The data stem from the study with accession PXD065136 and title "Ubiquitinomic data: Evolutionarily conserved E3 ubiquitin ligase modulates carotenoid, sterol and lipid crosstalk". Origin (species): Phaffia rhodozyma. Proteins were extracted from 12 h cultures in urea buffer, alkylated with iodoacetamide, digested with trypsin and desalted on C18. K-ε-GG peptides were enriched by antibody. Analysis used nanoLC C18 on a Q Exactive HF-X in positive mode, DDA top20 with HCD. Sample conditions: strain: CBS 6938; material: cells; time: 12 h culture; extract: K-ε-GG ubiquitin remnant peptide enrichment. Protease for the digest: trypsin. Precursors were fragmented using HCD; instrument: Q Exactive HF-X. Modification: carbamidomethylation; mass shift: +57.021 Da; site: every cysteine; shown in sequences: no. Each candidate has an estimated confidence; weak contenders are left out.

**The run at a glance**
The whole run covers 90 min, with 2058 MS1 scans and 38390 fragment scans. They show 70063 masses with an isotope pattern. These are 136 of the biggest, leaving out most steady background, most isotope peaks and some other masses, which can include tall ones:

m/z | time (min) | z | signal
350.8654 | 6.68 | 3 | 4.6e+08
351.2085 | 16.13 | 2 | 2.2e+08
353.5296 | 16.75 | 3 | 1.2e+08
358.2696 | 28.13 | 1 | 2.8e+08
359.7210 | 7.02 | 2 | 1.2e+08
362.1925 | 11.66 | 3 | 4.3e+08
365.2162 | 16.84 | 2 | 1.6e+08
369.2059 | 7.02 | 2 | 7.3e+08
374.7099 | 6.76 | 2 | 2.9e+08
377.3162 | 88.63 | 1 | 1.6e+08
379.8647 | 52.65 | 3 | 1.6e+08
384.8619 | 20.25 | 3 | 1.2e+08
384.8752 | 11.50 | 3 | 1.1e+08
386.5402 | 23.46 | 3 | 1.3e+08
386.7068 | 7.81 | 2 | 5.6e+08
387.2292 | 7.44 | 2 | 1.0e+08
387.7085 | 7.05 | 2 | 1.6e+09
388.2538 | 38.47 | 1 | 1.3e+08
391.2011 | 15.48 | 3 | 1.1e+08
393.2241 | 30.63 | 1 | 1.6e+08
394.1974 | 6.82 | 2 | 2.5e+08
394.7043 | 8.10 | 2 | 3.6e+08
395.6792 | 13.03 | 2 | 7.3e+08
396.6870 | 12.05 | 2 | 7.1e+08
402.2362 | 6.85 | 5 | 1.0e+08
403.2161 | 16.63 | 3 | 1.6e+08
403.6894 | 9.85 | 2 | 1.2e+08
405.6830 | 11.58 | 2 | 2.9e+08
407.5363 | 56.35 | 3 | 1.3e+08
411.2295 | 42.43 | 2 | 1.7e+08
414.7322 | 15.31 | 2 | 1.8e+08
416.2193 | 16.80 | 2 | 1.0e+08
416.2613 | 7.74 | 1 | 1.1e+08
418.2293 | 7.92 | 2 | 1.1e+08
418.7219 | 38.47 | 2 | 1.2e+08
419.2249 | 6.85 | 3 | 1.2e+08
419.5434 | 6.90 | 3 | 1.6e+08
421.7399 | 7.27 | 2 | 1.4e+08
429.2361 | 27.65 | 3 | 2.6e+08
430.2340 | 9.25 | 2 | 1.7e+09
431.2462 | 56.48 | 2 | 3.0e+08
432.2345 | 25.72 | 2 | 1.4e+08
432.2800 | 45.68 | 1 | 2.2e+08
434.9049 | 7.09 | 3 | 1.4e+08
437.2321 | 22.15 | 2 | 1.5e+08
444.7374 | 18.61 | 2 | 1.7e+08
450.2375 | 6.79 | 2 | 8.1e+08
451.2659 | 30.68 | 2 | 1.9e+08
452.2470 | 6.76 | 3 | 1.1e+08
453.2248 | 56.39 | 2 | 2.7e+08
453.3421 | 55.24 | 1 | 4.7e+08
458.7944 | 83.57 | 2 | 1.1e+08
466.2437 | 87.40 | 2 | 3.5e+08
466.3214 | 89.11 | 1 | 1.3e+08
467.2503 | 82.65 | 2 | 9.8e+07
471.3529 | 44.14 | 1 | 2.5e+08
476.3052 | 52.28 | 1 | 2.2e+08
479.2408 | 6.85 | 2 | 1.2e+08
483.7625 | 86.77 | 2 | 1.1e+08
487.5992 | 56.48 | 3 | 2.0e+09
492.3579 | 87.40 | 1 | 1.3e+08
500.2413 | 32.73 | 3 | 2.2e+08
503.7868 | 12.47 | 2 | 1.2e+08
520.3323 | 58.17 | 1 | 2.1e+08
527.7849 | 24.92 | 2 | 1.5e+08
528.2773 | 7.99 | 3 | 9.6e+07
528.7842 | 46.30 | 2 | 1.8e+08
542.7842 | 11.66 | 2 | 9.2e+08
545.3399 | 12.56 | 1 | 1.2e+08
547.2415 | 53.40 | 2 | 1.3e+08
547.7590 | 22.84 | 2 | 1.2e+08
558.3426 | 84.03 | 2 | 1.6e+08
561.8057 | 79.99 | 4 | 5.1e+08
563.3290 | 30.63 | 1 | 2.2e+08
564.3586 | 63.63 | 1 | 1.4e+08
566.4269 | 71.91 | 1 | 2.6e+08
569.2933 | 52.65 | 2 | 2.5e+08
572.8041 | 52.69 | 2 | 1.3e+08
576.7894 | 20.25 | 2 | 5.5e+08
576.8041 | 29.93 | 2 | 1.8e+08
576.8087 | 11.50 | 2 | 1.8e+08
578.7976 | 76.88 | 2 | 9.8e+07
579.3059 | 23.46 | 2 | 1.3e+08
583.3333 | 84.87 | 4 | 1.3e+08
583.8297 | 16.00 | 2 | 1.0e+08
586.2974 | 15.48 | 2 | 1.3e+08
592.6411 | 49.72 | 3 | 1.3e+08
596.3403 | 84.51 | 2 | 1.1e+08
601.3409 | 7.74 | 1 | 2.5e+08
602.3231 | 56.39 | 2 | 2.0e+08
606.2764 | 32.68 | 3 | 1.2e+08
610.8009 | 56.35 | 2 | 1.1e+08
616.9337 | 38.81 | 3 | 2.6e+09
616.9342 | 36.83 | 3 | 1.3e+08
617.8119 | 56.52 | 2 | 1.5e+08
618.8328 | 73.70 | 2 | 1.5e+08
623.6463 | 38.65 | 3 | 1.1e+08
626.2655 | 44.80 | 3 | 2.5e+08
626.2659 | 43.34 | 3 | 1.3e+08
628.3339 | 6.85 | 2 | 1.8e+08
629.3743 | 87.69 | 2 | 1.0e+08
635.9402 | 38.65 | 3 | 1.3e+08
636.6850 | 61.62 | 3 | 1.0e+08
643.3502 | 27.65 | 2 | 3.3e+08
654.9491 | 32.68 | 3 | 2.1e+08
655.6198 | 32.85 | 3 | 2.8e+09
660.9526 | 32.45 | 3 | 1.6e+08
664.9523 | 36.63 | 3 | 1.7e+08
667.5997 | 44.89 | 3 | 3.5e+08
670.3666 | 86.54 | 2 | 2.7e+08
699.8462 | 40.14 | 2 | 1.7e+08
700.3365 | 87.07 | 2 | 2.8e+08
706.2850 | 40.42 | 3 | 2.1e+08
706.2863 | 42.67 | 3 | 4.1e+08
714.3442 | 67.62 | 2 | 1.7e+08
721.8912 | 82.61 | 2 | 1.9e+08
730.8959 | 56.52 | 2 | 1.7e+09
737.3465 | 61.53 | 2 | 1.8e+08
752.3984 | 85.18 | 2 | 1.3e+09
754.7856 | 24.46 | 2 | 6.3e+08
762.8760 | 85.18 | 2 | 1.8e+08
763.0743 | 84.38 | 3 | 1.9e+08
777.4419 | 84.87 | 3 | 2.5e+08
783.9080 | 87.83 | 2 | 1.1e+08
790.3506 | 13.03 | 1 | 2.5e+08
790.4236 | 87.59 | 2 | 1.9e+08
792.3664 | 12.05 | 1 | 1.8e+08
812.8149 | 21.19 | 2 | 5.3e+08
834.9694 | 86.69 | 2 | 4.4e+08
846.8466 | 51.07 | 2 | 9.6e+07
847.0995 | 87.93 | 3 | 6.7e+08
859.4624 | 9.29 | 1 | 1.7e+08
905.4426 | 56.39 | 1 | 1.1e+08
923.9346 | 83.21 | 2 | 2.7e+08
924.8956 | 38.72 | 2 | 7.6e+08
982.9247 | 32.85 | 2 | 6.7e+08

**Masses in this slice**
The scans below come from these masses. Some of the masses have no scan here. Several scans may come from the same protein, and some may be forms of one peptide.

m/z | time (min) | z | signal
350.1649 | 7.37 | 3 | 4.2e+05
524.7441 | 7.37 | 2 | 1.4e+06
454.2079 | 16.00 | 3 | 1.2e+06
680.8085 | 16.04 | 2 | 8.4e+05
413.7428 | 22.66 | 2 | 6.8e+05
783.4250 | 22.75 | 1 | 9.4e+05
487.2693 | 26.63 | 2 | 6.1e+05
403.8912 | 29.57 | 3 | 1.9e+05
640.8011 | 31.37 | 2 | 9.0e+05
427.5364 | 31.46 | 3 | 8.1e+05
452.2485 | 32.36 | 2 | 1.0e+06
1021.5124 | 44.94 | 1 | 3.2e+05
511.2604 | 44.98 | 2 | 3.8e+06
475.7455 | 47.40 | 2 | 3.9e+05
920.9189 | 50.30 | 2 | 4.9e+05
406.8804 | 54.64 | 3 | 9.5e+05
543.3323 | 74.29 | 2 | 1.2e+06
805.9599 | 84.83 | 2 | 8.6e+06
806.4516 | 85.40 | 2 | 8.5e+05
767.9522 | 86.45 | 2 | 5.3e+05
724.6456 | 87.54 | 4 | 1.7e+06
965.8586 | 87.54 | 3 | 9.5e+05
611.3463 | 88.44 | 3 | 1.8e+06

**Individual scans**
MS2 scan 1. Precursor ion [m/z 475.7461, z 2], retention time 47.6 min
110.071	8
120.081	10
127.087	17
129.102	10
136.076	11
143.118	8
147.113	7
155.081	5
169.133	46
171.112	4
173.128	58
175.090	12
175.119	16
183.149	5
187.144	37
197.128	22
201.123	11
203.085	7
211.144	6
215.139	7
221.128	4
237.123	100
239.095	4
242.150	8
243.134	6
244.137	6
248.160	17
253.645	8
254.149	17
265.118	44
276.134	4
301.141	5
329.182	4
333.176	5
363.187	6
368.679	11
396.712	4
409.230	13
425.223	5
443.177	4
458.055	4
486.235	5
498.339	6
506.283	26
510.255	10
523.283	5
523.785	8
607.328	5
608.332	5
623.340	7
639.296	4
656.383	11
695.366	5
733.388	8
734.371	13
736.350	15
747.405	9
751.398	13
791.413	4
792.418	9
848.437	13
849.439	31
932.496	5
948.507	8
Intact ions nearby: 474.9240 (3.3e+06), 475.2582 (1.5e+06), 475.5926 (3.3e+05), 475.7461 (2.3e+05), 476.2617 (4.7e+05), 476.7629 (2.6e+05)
Assignments: {"y(1)": 147.113, "y(5)": 639.296, "y(6)": 736.350, "y(6)(2+)": 368.679, "y(7)": 849.439, "y(7)(2+)": 425.223, "b(2)": 215.139, "y(1)-H2O": 129.102, "b(2)-H2O": 197.128, "b(5)-H2O": 510.255, "a(2)": 187.144, "F immonium": 120.081}
Match: TLPTDEFK
Certainty: good
Alternative assignments: -
Another precursor seems to contribute: TYLPVGPSTPPHR (3+, m/z 474.59): y(1) 175.119, b(2) 265.118, y(3) 409.230, y(4) 506.283, y(5) 607.328, y(7) 791.413, y(8) 848.437

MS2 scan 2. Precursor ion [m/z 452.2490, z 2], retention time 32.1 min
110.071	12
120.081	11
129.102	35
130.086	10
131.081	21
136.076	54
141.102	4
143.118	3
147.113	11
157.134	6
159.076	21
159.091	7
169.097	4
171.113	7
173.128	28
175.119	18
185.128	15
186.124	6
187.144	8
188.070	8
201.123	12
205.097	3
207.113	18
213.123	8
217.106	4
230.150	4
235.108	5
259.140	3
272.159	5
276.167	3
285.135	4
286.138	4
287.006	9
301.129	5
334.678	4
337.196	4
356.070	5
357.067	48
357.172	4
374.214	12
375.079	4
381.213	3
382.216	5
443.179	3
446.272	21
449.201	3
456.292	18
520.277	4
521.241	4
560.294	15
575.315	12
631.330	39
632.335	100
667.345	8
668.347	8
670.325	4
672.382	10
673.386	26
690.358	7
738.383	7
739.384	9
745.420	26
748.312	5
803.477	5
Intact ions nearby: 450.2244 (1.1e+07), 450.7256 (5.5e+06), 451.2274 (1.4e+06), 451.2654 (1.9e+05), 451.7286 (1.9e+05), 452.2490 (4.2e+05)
Assignments: {"y(1)": 175.119, "y(2)": 276.167, "y(4)": 446.272, "y(5)": 575.315, "y(6)": 632.335, "y(7)": 745.420, "b(2)": 159.076, "b(3)": 272.159, "y(2)-NH3": 259.140, "a(2)": 131.081}
Match: SAIGEGLTR
Certainty: firm
Alternative assignments: -

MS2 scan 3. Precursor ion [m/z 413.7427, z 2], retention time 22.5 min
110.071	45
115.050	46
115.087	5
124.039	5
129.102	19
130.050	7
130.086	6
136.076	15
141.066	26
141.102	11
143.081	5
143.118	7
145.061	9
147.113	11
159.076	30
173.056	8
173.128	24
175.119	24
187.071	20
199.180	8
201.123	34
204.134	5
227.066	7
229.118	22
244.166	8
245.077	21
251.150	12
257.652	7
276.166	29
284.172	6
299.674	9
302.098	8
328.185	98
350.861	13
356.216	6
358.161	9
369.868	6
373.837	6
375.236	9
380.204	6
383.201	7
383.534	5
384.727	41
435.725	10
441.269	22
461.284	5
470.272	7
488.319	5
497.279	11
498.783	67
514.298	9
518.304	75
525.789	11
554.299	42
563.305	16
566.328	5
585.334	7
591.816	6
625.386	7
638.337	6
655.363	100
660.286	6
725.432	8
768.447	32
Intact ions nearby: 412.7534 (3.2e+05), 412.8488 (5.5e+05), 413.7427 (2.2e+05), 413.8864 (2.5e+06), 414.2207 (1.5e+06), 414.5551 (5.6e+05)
Assignments: {"y(1)": 175.119, "y(4)": 514.298, "y(4)(2+)": 257.652, "y(5)": 585.334, "b(2)": 143.081, "a(2)": 115.087}
Match: AAVAPIER
Certainty: tentative
Alternative assignments: -

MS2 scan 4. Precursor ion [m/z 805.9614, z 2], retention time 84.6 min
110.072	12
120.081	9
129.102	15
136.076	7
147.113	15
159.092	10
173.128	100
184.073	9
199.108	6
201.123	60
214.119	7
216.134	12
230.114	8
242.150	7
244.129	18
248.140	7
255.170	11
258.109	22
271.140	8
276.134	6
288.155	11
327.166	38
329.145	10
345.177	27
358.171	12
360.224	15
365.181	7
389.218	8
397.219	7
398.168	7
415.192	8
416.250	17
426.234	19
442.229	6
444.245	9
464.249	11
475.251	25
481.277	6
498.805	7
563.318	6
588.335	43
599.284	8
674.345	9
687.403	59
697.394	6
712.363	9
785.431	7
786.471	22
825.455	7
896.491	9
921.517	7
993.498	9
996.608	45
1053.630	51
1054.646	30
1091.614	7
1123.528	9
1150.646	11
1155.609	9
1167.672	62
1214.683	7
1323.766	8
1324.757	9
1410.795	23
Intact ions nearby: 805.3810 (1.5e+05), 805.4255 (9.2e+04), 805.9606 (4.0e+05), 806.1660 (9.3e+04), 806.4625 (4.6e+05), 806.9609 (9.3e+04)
Assignments: {"y(1)": 147.113, "y(3)": 360.224, "y(4)": 475.251, "y(5)": 588.335, "y(6)": 687.403, "y(7)": 786.471, "y(9)": 996.608, "y(9)(2+)": 498.805, "y(10)": 1053.630, "y(11)": 1167.672, "y(13)": 1323.766, "y(14)": 1410.795, "b(2)": 201.123, "b(3)": 288.155, "b(4)": 345.177, "b(5)": 444.245, "b(8)": 712.363, "y(1)-H2O": 129.102, "y(11)-NH3": 1150.646, "y(14)-NH3(2+)": 697.394, "b(4)-H2O": 327.166, "b(5)-H2O": 426.234, "a(2)": 173.128, "a(5)": 416.250, "int. VN": 214.119, "int. VSG": 244.129, "int. GVN": 271.140, "int. DNV": 329.145, "int. SGVN": 358.171, "int. VLDN": 442.229}
Match: TVSGVNGPLVVLDNVK
Certainty: firm
Alternative assignments: -

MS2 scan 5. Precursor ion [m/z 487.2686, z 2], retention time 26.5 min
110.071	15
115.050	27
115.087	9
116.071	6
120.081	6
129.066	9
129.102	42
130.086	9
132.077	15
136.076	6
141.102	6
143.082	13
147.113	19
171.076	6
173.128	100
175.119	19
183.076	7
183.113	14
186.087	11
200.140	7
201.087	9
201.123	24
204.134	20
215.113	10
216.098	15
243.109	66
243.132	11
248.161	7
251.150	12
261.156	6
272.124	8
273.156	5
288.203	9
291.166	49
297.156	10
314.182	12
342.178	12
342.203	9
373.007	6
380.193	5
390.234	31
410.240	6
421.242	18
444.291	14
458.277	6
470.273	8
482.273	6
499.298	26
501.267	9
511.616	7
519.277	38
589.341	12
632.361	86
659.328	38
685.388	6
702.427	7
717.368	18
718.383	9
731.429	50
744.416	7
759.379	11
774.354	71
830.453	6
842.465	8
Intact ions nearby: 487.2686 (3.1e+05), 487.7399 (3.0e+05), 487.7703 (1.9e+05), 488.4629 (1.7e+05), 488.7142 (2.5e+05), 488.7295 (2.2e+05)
Assignments: {"y(1)": 147.113, "y(2)": 204.134, "y(3)": 291.166, "y(4)": 390.234, "y(5)": 519.277, "y(6)": 632.361, "y(7)": 731.429, "b(2)": 115.050, "b(3)": 243.109, "b(4)": 342.178, "y(1)-H2O": 129.102, "y(1)-NH3": 130.086, "y(3)-H2O": 273.156, "y(5)-H2O": 501.267, "y(8)-NH3": 842.465, "y(8)-H2O(2+)": 421.242, "a(3)": 215.113, "a(4)": 314.182, "int. VLE": 342.203}
Match: GGQVLEVSGK
Certainty: firm
Alternative assignments: -

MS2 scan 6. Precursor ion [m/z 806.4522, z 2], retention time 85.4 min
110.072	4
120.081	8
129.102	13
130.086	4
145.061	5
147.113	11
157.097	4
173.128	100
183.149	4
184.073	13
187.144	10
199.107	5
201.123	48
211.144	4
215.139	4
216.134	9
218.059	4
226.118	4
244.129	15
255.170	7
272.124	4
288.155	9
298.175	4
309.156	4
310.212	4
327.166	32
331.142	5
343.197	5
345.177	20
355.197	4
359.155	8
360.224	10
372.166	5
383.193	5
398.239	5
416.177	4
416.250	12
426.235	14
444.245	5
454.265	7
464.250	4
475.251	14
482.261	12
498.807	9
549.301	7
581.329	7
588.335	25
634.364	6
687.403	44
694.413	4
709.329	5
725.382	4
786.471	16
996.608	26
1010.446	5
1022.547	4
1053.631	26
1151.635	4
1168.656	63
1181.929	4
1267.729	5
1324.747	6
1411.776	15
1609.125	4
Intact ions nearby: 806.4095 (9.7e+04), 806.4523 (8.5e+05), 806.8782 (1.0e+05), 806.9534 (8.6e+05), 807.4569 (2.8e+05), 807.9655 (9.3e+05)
Against scan 4, the neutral mass is about 0.98 Da heavier. Recurring here: scan 4's y(3), y(4), y(5), y(6), y(7), y(9), y(9)(2+) and y(10). Moved by the same mass: scan 4's y(11) to 1168.656, y(13) to 1324.747, y(14) to 1411.776.
Assignments: {"y(1)": 147.113, "y(3)": 360.224, "y(4)": 475.251, "y(5)": 588.335, "y(6)": 687.403, "y(7)": 786.471, "y(9)": 996.608, "y(9)(2+)": 498.807, "y(10)": 1053.631, "y(11)": 1168.656, "y(12)": 1267.729, "y(12)(2+)": 634.364, "y(13)": 1324.747, "y(14)": 1411.776, "b(2)": 201.123, "b(3)": 288.155, "b(4)": 345.177, "b(5)": 444.245, "y(1)-H2O": 129.102, "y(1)-NH3": 130.086, "y(3)-NH3": 343.197, "y(11)-NH3": 1151.635, "b(4)-H2O": 327.166, "b(5)-H2O": 426.235, "a(2)": 173.128, "a(5)": 416.250, "int. SG": 145.061, "int. GV": 157.097, "int. PL-CO": 183.149, "int. PL": 211.144, "int. VSG-H2O": 226.118, "int. VSG": 244.129, "int. GVN[Deamidated]": 272.124, "int. PLV": 310.212, "int. SGVN[Deamidated]": 359.155, "int. N[Deamidated]GPL": 383.193}
Match: TVSGVN[Deamidated]GPLVVLDNVK
Certainty: firm
Alternative assignments: -

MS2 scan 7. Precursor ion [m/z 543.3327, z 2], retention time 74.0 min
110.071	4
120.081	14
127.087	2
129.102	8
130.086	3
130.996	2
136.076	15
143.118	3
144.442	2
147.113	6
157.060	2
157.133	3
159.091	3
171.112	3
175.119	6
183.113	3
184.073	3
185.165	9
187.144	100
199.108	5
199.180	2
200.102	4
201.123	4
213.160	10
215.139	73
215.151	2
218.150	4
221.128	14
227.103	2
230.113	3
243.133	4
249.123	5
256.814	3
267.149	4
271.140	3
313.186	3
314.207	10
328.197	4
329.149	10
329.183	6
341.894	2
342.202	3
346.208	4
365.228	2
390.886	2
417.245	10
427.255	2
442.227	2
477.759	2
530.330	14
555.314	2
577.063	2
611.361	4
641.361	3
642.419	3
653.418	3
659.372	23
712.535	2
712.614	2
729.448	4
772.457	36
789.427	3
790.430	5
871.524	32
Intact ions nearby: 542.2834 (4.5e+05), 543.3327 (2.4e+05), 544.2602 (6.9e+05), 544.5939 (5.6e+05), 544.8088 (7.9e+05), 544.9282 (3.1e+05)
Assignments: {"y(1)": 147.113, "y(2)": 218.150, "y(3)": 346.208, "y(4)": 417.245, "y(5)": 530.330, "y(6)": 659.372, "y(7)": 772.457, "y(8)": 871.524, "b(2)": 215.139, "b(3)": 314.207, "y(1)-H2O": 129.102, "y(1)-NH3": 130.086, "y(2)-NH3": 201.123, "y(3)-H2O": 328.197, "y(3)-NH3": 329.183, "y(6)-H2O": 641.361, "a(2)": 187.144, "int. LV-CO": 185.165, "int. AQ": 200.102, "int. LV": 213.160, "int. LE": 243.133, "int. AQA": 271.140, "int. LAQ": 313.186, "int. VLE": 342.202, "int. LELA": 427.255, "int. ELAQ": 442.227}
Match: TLVLELAQAK
Certainty: firm
Alternative assignments: -

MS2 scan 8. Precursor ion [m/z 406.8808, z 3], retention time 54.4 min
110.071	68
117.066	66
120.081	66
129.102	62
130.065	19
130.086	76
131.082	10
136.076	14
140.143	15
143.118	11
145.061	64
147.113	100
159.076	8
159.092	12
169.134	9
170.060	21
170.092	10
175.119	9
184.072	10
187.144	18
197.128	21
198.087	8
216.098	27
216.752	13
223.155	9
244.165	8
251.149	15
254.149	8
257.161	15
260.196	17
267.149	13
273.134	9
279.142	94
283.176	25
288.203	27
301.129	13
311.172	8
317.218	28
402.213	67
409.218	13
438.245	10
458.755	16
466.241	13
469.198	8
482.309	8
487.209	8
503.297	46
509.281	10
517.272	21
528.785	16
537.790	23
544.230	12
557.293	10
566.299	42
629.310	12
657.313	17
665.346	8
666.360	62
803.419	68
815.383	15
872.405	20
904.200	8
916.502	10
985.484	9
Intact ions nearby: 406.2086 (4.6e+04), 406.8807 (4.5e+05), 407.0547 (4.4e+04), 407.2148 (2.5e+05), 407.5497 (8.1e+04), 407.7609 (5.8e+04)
Assignments: {"y(1)": 147.113, "y(2)": 260.196, "y(3)": 317.218, "y(4)": 503.297, "y(5)": 666.360, "y(6)": 803.419, "y(6)(2+)": 402.213, "y(7)": 916.502, "y(7)(2+)": 458.755, "y(8)(2+)": 509.281, "y(9)(2+)": 537.790, "y(10)(2+)": 566.299, "b(2)": 145.061, "y(1)-H2O": 129.102, "y(1)-NH3": 130.086, "y(9)-H2O(2+)": 528.785, "y(10)-H2O(2+)": 557.293, "b(3)-H2O": 184.072, "a(2)": 117.066, "int. GT-CO": 131.082, "int. GT": 159.076, "int. GGT-H2O": 198.087, "int. GGT": 216.098, "int. IH-CO": 223.155, "int. IH": 251.149, "int. HY-CO": 273.134, "int. HY": 301.129, "int. GTIH": 409.218, "int. HYW": 487.209, "int. HYWG": 544.230, "H immonium": 110.071, "Y immonium": 136.076, "W immonium": 159.092}
Match: SGGTIHYWGIK
Certainty: firm
Alternative assignments: -

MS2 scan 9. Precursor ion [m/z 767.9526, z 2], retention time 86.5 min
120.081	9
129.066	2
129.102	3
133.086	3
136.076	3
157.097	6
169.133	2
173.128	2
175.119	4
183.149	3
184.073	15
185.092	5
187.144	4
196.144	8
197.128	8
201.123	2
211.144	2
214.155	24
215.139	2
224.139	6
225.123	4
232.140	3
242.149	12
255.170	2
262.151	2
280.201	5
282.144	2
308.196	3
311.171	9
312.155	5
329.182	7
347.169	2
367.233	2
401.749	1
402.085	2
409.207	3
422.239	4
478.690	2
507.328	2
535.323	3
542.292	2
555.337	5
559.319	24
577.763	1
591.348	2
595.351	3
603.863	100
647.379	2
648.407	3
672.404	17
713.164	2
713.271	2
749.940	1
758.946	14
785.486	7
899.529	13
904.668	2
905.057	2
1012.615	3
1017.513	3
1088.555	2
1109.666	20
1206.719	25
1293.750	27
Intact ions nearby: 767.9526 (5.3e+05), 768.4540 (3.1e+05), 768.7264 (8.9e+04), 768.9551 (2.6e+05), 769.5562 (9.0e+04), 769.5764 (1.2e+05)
Assignments: {"y(1)": 175.119, "y(2)": 262.151, "y(5)": 559.319, "y(6)": 672.404, "y(7)": 785.486, "y(8)": 899.529, "y(9)": 1012.615, "y(10)": 1109.666, "y(10)(2+)": 555.337, "y(11)": 1206.719, "y(11)(2+)": 603.863, "y(12)": 1293.750, "y(12)(2+)": 647.379, "b(2)": 242.149, "b(3)": 329.182, "y(5)-NH3": 542.292, "y(11)-NH3(2+)": 595.351, "b(2)-H2O": 224.139, "b(2)-NH3": 225.123, "b(3)-H2O": 311.171, "b(3)-NH3": 312.155, "b(4)-NH3": 409.207, "a(2)": 214.155, "precursor-H2O(2+)": 758.946, "int. SP-CO": 157.097, "int. IS-CO": 173.128, "int. PI-CO": 183.149, "int. SP": 185.092, "int. IS": 201.123, "int. PI": 211.144, "int. SPP": 282.144, "int. PPI": 308.196, "int. PPIN": 422.239, "int. PPINI": 535.323, "int. PPINIL": 648.407}
Match: QISPPINILPSLSR
Certainty: firm
Alternative assignments: -

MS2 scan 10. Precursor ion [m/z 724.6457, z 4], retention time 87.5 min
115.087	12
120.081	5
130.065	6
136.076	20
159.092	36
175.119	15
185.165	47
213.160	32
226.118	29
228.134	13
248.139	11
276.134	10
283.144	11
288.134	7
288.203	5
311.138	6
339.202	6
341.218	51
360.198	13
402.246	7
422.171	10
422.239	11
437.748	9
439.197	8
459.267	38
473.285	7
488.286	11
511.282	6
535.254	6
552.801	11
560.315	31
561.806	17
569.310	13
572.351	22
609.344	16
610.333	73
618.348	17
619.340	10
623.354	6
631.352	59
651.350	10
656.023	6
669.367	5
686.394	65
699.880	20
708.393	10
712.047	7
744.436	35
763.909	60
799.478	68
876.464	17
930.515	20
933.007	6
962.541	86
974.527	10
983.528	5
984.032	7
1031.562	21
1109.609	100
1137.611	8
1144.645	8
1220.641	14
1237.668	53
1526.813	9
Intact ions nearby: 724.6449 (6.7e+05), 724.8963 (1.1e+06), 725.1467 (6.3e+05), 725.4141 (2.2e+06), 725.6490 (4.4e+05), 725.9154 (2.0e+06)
Assignments: {"y(1)": 175.119, "y(3)": 360.198, "y(4)": 473.285, "y(5)": 560.315, "y(6)": 631.352, "y(7)": 744.436, "y(8)": 930.515, "y(9)": 1031.562, "y(10)": 1144.645, "b(2)": 213.160, "b(8)(2+)": 437.748, "b(9)(2+)": 511.282, "b(10)(2+)": 561.806, "b(11)(2+)": 618.348, "b(12)(2+)": 699.880, "b(13)": 1526.813, "b(13)(2+)": 763.909, "b(15)(2+)": 876.464, "b(16)(2+)": 933.007, "b(17)(2+)": 983.528, "b(17)(3+)": 656.023, "b(6)-NH3": 623.354, "b(10)-H2O(2+)": 552.801, "b(11)-H2O(2+)": 609.344, "b(17)-H2O(2+)": 974.527, "a(2)": 185.165, "int. QP": 226.118, "int. TW": 288.134, "int. PQI": 339.202, "F immonium": 120.081, "Y immonium": 136.076, "W immonium": 159.092, "b(17)(2+) isotope": 984.032}
Match: LVRPSSPHFTIYQPQITWLASIANR
Certainty: firm
Alternative assignments: -
Another precursor seems to contribute: IVQFYLNLGNIR (2+, m/z 725.41): y(2) 288.203, b(3) 341.218, y(3) 402.246, y(4) 459.267, b(4) 488.286, y(5) 572.351, b(5) 651.350, y(6) 686.394, y(7) 799.478, y(8) 962.541, y(9) 1109.609, y(10) 1237.668

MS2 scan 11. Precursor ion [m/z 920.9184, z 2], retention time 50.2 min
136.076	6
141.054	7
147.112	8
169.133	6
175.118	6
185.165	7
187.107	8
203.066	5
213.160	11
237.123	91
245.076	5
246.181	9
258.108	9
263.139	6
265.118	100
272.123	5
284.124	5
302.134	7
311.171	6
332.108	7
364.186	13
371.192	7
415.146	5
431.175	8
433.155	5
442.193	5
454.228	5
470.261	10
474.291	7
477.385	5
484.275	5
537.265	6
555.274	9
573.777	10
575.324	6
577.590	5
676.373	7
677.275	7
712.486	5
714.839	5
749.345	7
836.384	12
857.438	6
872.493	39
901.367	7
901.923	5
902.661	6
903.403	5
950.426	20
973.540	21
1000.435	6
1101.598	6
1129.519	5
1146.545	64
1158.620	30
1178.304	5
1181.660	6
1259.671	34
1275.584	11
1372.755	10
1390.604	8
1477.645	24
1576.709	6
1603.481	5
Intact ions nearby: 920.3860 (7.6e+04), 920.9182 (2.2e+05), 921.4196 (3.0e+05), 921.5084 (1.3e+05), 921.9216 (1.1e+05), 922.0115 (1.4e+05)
Assignments: {"y(1)": 147.112, "y(2)": 246.181, "y(4)": 474.291, "y(6)": 749.345, "y(7)": 836.384, "y(8)": 950.426, "y(10)": 1146.545, "y(10)(2+)": 573.777, "y(11)": 1275.584, "y(12)": 1390.604, "y(13)": 1477.645, "y(14)": 1576.709, "b(2)": 265.118, "b(3)": 364.186, "y(10)-NH3": 1129.519, "b(6)-H2O": 677.275, "a(2)": 237.123, "int. VS": 187.107, "int. SD": 203.066, "int. DE": 245.076, "int. YV": 263.139, "int. VSD-H2O": 284.124, "int. VSD": 302.134, "int. PVN": 311.171, "int. SDE": 332.108, "int. VSDE": 431.175, "Y immonium": 136.076}
Match: TYVSDEPVNSCDEVVK
Certainty: firm
Alternative assignments: -

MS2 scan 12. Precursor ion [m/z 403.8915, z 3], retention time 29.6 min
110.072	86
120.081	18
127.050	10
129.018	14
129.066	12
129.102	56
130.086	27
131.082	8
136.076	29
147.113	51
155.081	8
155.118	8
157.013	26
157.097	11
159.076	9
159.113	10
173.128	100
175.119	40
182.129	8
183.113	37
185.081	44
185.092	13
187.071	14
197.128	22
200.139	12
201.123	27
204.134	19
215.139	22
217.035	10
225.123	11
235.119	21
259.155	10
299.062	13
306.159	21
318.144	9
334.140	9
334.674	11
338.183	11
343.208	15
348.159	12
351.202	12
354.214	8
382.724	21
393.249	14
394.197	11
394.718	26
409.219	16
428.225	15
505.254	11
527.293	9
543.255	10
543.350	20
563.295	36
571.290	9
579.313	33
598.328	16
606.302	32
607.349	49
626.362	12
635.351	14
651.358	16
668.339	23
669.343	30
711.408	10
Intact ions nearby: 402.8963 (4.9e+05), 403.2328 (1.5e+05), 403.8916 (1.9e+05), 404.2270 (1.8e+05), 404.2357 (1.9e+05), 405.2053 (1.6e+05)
Assignments: {"y(1)": 147.113, "y(2)": 204.134, "y(4)": 428.225, "y(5)": 527.293, "y(6)": 598.328, "y(7)": 711.408, "b(2)": 129.066, "y(1)-H2O": 129.102, "y(1)-NH3": 130.086, "H immonium": 110.072}
Match: GASPSVLAVSHGK
Certainty: firm
Alternative assignments: -

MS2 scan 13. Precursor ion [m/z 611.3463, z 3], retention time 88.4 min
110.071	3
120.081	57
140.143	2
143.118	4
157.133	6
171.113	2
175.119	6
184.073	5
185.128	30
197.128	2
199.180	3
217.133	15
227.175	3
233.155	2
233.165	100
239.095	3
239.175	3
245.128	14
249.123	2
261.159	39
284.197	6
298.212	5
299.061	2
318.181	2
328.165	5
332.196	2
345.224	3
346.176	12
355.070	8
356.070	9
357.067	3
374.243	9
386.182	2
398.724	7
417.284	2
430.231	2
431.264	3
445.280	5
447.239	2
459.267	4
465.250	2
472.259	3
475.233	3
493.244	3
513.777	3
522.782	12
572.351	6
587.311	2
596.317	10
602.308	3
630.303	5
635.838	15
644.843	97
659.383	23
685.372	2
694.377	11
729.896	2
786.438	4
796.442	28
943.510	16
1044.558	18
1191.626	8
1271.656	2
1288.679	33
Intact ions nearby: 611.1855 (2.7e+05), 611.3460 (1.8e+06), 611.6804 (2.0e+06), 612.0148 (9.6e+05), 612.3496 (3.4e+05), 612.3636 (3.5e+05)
Assignments: {"y(1)": 175.119, "y(3)": 345.224, "y(4)": 459.267, "y(5)": 572.351, "y(6)": 659.383, "y(7)": 796.442, "y(7)(2+)": 398.724, "y(8)": 943.510, "y(8)(2+)": 472.259, "y(9)": 1044.558, "y(9)(2+)": 522.782, "y(10)": 1191.626, "y(10)(2+)": 596.317, "y(11)": 1288.679, "y(11)(2+)": 644.843, "y(12)(2+)": 694.377, "y(13)(2+)": 729.896, "y(14)(2+)": 786.438, "b(2)": 261.159, "b(3)": 374.243, "b(4)": 445.280, "y(9)-H2O(2+)": 513.777, "y(10)-H2O(2+)": 587.311, "y(11)-NH3": 1271.656, "y(11)-H2O(2+)": 635.838, "y(12)-H2O(2+)": 685.372, "a(2)": 233.165, "a(4)": 417.284, "int. AV-CO": 143.118, "int. LA-CO": 157.133, "int. AV": 171.113, "int. LA": 185.128, "int. VP": 197.128, "int. IL-CO": 199.180, "int. PF-CO": 217.133, "int. IL": 227.175, "int. PF": 245.128, "int. FT": 249.123, "int. LAV": 284.197, "int. ILA": 298.212, "int. PFT-H2O": 328.165, "int. PFT": 346.176, "int. TFH": 386.182, "int. PFTF": 493.244, "int. PFTFH": 630.303, "H immonium": 110.071, "F immonium": 120.081}
Match: FILAVPFTFHSLNGIR
Certainty: firm
Alternative assignments: -

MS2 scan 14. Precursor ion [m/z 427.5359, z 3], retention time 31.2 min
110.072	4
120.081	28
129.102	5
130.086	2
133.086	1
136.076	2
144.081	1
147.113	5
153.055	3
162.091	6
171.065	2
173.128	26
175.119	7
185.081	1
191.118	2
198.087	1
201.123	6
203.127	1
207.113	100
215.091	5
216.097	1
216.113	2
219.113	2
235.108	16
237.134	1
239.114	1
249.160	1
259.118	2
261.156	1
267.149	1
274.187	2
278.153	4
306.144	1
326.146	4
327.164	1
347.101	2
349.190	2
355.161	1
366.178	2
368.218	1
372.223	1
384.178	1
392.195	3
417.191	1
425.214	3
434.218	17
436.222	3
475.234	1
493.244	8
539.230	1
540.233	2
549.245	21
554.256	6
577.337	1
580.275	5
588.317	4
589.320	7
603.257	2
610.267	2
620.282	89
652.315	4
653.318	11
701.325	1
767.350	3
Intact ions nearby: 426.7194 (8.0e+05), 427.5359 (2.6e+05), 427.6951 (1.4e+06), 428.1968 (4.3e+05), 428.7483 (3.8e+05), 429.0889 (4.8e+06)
Assignments: {"y(1)": 147.113, "y(2)": 278.153, "y(3)": 349.190, "y(4)": 436.222, "y(5)": 493.244, "y(6)": 580.275, "b(3)": 326.146, "b(4)": 425.214, "b(5)": 554.256, "b(6)": 701.325, "y(1)-H2O": 129.102, "y(1)-NH3": 130.086, "y(5)-H2O": 475.234, "H immonium": 110.072, "F immonium": 120.081}
Match: STHVEFSGSAMK
Certainty: firm
Alternative assignments: -
Another precursor seems to contribute: SFADCVR (2+, m/z 427.69): y(1) 175.119, b(2) 235.108, y(2) 274.187, b(3) 306.144, y(3) 434.218, y(4) 549.245, y(5) 620.282, y(6) 767.350

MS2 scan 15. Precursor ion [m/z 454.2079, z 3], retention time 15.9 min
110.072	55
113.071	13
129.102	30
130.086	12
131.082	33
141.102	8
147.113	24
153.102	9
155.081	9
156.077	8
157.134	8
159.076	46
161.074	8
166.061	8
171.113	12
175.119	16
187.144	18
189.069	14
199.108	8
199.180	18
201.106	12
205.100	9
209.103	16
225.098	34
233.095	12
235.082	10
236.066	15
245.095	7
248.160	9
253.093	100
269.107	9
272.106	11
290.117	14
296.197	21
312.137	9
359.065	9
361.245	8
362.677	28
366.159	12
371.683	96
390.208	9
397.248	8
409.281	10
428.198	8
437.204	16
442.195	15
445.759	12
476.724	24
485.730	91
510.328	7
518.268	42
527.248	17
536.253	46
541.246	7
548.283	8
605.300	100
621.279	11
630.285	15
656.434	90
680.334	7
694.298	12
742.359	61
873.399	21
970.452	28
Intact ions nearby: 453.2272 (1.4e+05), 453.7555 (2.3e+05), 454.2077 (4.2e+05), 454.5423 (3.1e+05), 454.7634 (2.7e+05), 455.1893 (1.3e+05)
Assignments: {"y(1)": 175.119, "y(4)": 390.208, "y(6)": 518.268, "y(7)": 605.300, "y(8)": 742.359, "y(8)(2+)": 371.683, "y(9)": 873.399, "y(9)(2+)": 437.204, "y(10)": 970.452, "y(10)(2+)": 485.730, "y(11)(2+)": 536.253, "y(13)(2+)": 630.285, "b(2)": 159.076, "b(3)": 290.117, "y(8)-H2O(2+)": 362.677, "y(9)-H2O(2+)": 428.198, "y(10)-H2O(2+)": 476.724, "y(11)-H2O(2+)": 527.248, "y(13)-H2O(2+)": 621.279, "b(3)-H2O": 272.106, "a(2)": 131.082, "int. GM-CO": 161.074, "int. TP-CO": 171.113, "int. GM": 189.069, "int. TP": 199.108, "int. MT-CO": 205.100, "int. HS": 225.098, "int. MT": 233.095, "int. MH": 269.107, "int. PMH": 366.159, "H immonium": 110.072}
Match: TGMTPMHSGAAGSR
Certainty: firm
Alternative assignments: -

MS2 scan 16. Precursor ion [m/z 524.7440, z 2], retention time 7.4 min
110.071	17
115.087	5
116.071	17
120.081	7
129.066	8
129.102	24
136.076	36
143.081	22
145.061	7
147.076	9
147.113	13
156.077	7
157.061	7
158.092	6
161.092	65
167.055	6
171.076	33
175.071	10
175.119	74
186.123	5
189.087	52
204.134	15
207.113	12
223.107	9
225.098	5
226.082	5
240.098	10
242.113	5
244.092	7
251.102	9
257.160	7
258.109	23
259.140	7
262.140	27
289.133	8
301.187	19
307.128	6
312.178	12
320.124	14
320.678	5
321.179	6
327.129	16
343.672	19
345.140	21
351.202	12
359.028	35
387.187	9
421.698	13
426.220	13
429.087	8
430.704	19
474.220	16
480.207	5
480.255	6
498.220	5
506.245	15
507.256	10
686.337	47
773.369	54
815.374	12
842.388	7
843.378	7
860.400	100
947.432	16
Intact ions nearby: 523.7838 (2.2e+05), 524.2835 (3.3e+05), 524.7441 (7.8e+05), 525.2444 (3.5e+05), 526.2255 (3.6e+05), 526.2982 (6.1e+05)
Assignments: {"y(1)": 175.119, "y(2)": 312.178, "y(3)": 426.220, "y(4)(2+)": 262.140, "y(5)": 686.337, "y(5)(2+)": 343.672, "y(6)": 773.369, "y(6)(2+)": 387.187, "y(7)": 860.400, "y(7)(2+)": 430.704, "y(8)": 947.432, "y(8)(2+)": 474.220, "b(2)": 189.087, "y(1)-NH3": 158.092, "y(4)-NH3": 506.245, "y(7)-H2O": 842.388, "y(7)-NH3": 843.378, "y(7)-H2O(2+)": 421.698, "b(2)-H2O": 171.076, "b(3)-H2O": 258.109, "b(4)-H2O": 345.140, "a(2)": 161.092, "int. SS-CO": 147.076, "int. SS-H2O": 157.061, "int. SS": 175.071, "int. SY-CO": 223.107, "int. SY": 251.102, "H immonium": 110.071, "Y immonium": 136.076}
Match: TSSSYPNHR
Certainty: firm
Alternative assignments: -

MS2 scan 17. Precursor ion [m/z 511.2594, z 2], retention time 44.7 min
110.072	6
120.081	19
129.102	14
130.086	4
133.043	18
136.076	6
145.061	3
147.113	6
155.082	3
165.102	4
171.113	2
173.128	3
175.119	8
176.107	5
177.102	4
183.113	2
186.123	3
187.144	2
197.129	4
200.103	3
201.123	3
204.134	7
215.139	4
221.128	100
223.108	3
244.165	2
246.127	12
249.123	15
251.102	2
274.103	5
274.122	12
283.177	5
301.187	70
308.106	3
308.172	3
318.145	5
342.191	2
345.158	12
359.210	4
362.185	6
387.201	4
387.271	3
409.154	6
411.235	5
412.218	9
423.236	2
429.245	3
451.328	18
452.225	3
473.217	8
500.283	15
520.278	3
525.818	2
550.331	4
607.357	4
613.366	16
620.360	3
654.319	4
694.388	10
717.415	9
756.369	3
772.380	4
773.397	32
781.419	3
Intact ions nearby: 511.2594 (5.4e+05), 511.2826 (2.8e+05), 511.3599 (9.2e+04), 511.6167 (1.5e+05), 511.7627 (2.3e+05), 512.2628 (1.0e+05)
Assignments: {"y(1)": 147.113, "y(2)": 204.134, "y(3)": 301.187, "y(4)": 429.245, "y(5)": 500.283, "y(6)": 613.366, "y(7)": 773.397, "y(7)(2+)": 387.201, "b(2)": 249.123, "b(3)": 409.154, "y(1)-H2O": 129.102, "y(1)-NH3": 130.086, "y(2)-H2O": 186.123, "y(3)-H2O": 283.177, "y(4)-H2O": 411.235, "y(4)-NH3": 412.218, "y(7)-NH3": 756.369, "y(8)-NH3(2+)": 452.225, "a(2)": 221.128, "int. PG": 155.082, "int. AQ": 200.103, "int. CL-CO": 246.127, "int. CL": 274.122, "int. FC": 308.106, "int. CLA": 345.158, "int. CLAQ": 473.217, "F immonium": 120.081, "C(cam) immonium": 133.043}
Match: TFCLAQPGK
Certainty: firm
Alternative assignments: -

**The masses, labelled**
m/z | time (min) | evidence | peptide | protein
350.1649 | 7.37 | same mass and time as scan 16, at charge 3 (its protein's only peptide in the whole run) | TSSSYPNHR | Pkinase-domain-containing protein (A0A0F7SSL2) (rests on one peptide)
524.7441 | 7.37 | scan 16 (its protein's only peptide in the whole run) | TSSSYPNHR | Pkinase-domain-containing protein (A0A0F7SSL2) (rests on one peptide)
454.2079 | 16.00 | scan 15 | TGMTPMHSGAAGSR | Transcription elongation factor SPT6 (A0A0F7SV41)
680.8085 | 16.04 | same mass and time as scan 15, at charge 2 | TGMTPMHSGAAGSR | Transcription elongation factor SPT6 (A0A0F7SV41)
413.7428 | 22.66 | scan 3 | AAVAPIER (uncertain) | Succinate dehydrogenase, cytochrome b subunit (A0A0F7SQV8), if the peptide is right
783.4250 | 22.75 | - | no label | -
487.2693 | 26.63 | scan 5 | GGQVLEVSGK | Vacuolar proton pump subunit B (A0A0F7SE87)
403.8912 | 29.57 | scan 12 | GASPSVLAVSHGK | Transcription elongation factor SPT6 (A0A0F7SV41)
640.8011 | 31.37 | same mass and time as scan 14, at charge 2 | STHVEFSGSAMK | Vacuolar proton pump subunit B (A0A0F7SE87)
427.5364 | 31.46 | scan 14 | STHVEFSGSAMK | Vacuolar proton pump subunit B (A0A0F7SE87)
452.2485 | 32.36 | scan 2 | SAIGEGLTR | Vacuolar proton pump subunit B (A0A0F7SE87)
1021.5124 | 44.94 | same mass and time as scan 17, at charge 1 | TFCLAQPGK | Transcription elongation factor SPT6 (A0A0F7SV41)
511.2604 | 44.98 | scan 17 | TFCLAQPGK | Transcription elongation factor SPT6 (A0A0F7SV41)
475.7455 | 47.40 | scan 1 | TLPTDEFK | Transcription elongation factor SPT6 (A0A0F7SV41)
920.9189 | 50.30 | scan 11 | TYVSDEPVNSCDEVVK | Transcription elongation factor SPT6 (A0A0F7SV41)
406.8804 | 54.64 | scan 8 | SGGTIHYWGIK | Transcription elongation factor SPT6 (A0A0F7SV41)
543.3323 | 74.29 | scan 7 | TLVLELAQAK | Transcription elongation factor SPT6 (A0A0F7SV41)
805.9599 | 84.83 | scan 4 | TVSGVNGPLVVLDNVK | Vacuolar proton pump subunit B (A0A0F7SE87)
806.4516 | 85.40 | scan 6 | TVSGVN[Deamidated]GPLVVLDNVK | Vacuolar proton pump subunit B (A0A0F7SE87)
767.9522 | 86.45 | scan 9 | QISPPINILPSLSR | Vacuolar proton pump subunit B (A0A0F7SE87)
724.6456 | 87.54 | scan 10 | LVRPSSPHFTIYQPQITWLASIANR | Succinate dehydrogenase, cytochrome b subunit (A0A0F7SQV8)
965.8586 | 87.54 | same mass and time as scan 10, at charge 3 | LVRPSSPHFTIYQPQITWLASIANR | Succinate dehydrogenase, cytochrome b subunit (A0A0F7SQV8)
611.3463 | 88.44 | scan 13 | FILAVPFTFHSLNGIR | Succinate dehydrogenase, cytochrome b subunit (A0A0F7SQV8)

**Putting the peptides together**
- Scans 1, 7, 8, 11, 12, 15 and 17: 7 peptides of Transcription elongation factor SPT6 (A0A0F7SV41, Phaffia rhodozyma). These scans cover residues 776-788, 835-842, 871-880, 1236-1251, 1439-1447, 1470-1480 and 1545-1558 of its 1729 residues.
- Scans 2, 4, 5, 6, 9 and 14: 5 peptides of Vacuolar proton pump subunit B (A0A0F7SE87, Phaffia rhodozyma). These scans cover residues 33-48, 67-76, 93-104, 374-387 and 391-399 of its 515 residues.
- Scans 10 and 13: 2 peptides of Succinate dehydrogenase, cytochrome b subunit (A0A0F7SQV8, Phaffia rhodozyma). These scans cover residues 62-86 and 134-149 of its 185 residues. Scan 3 may belong here too.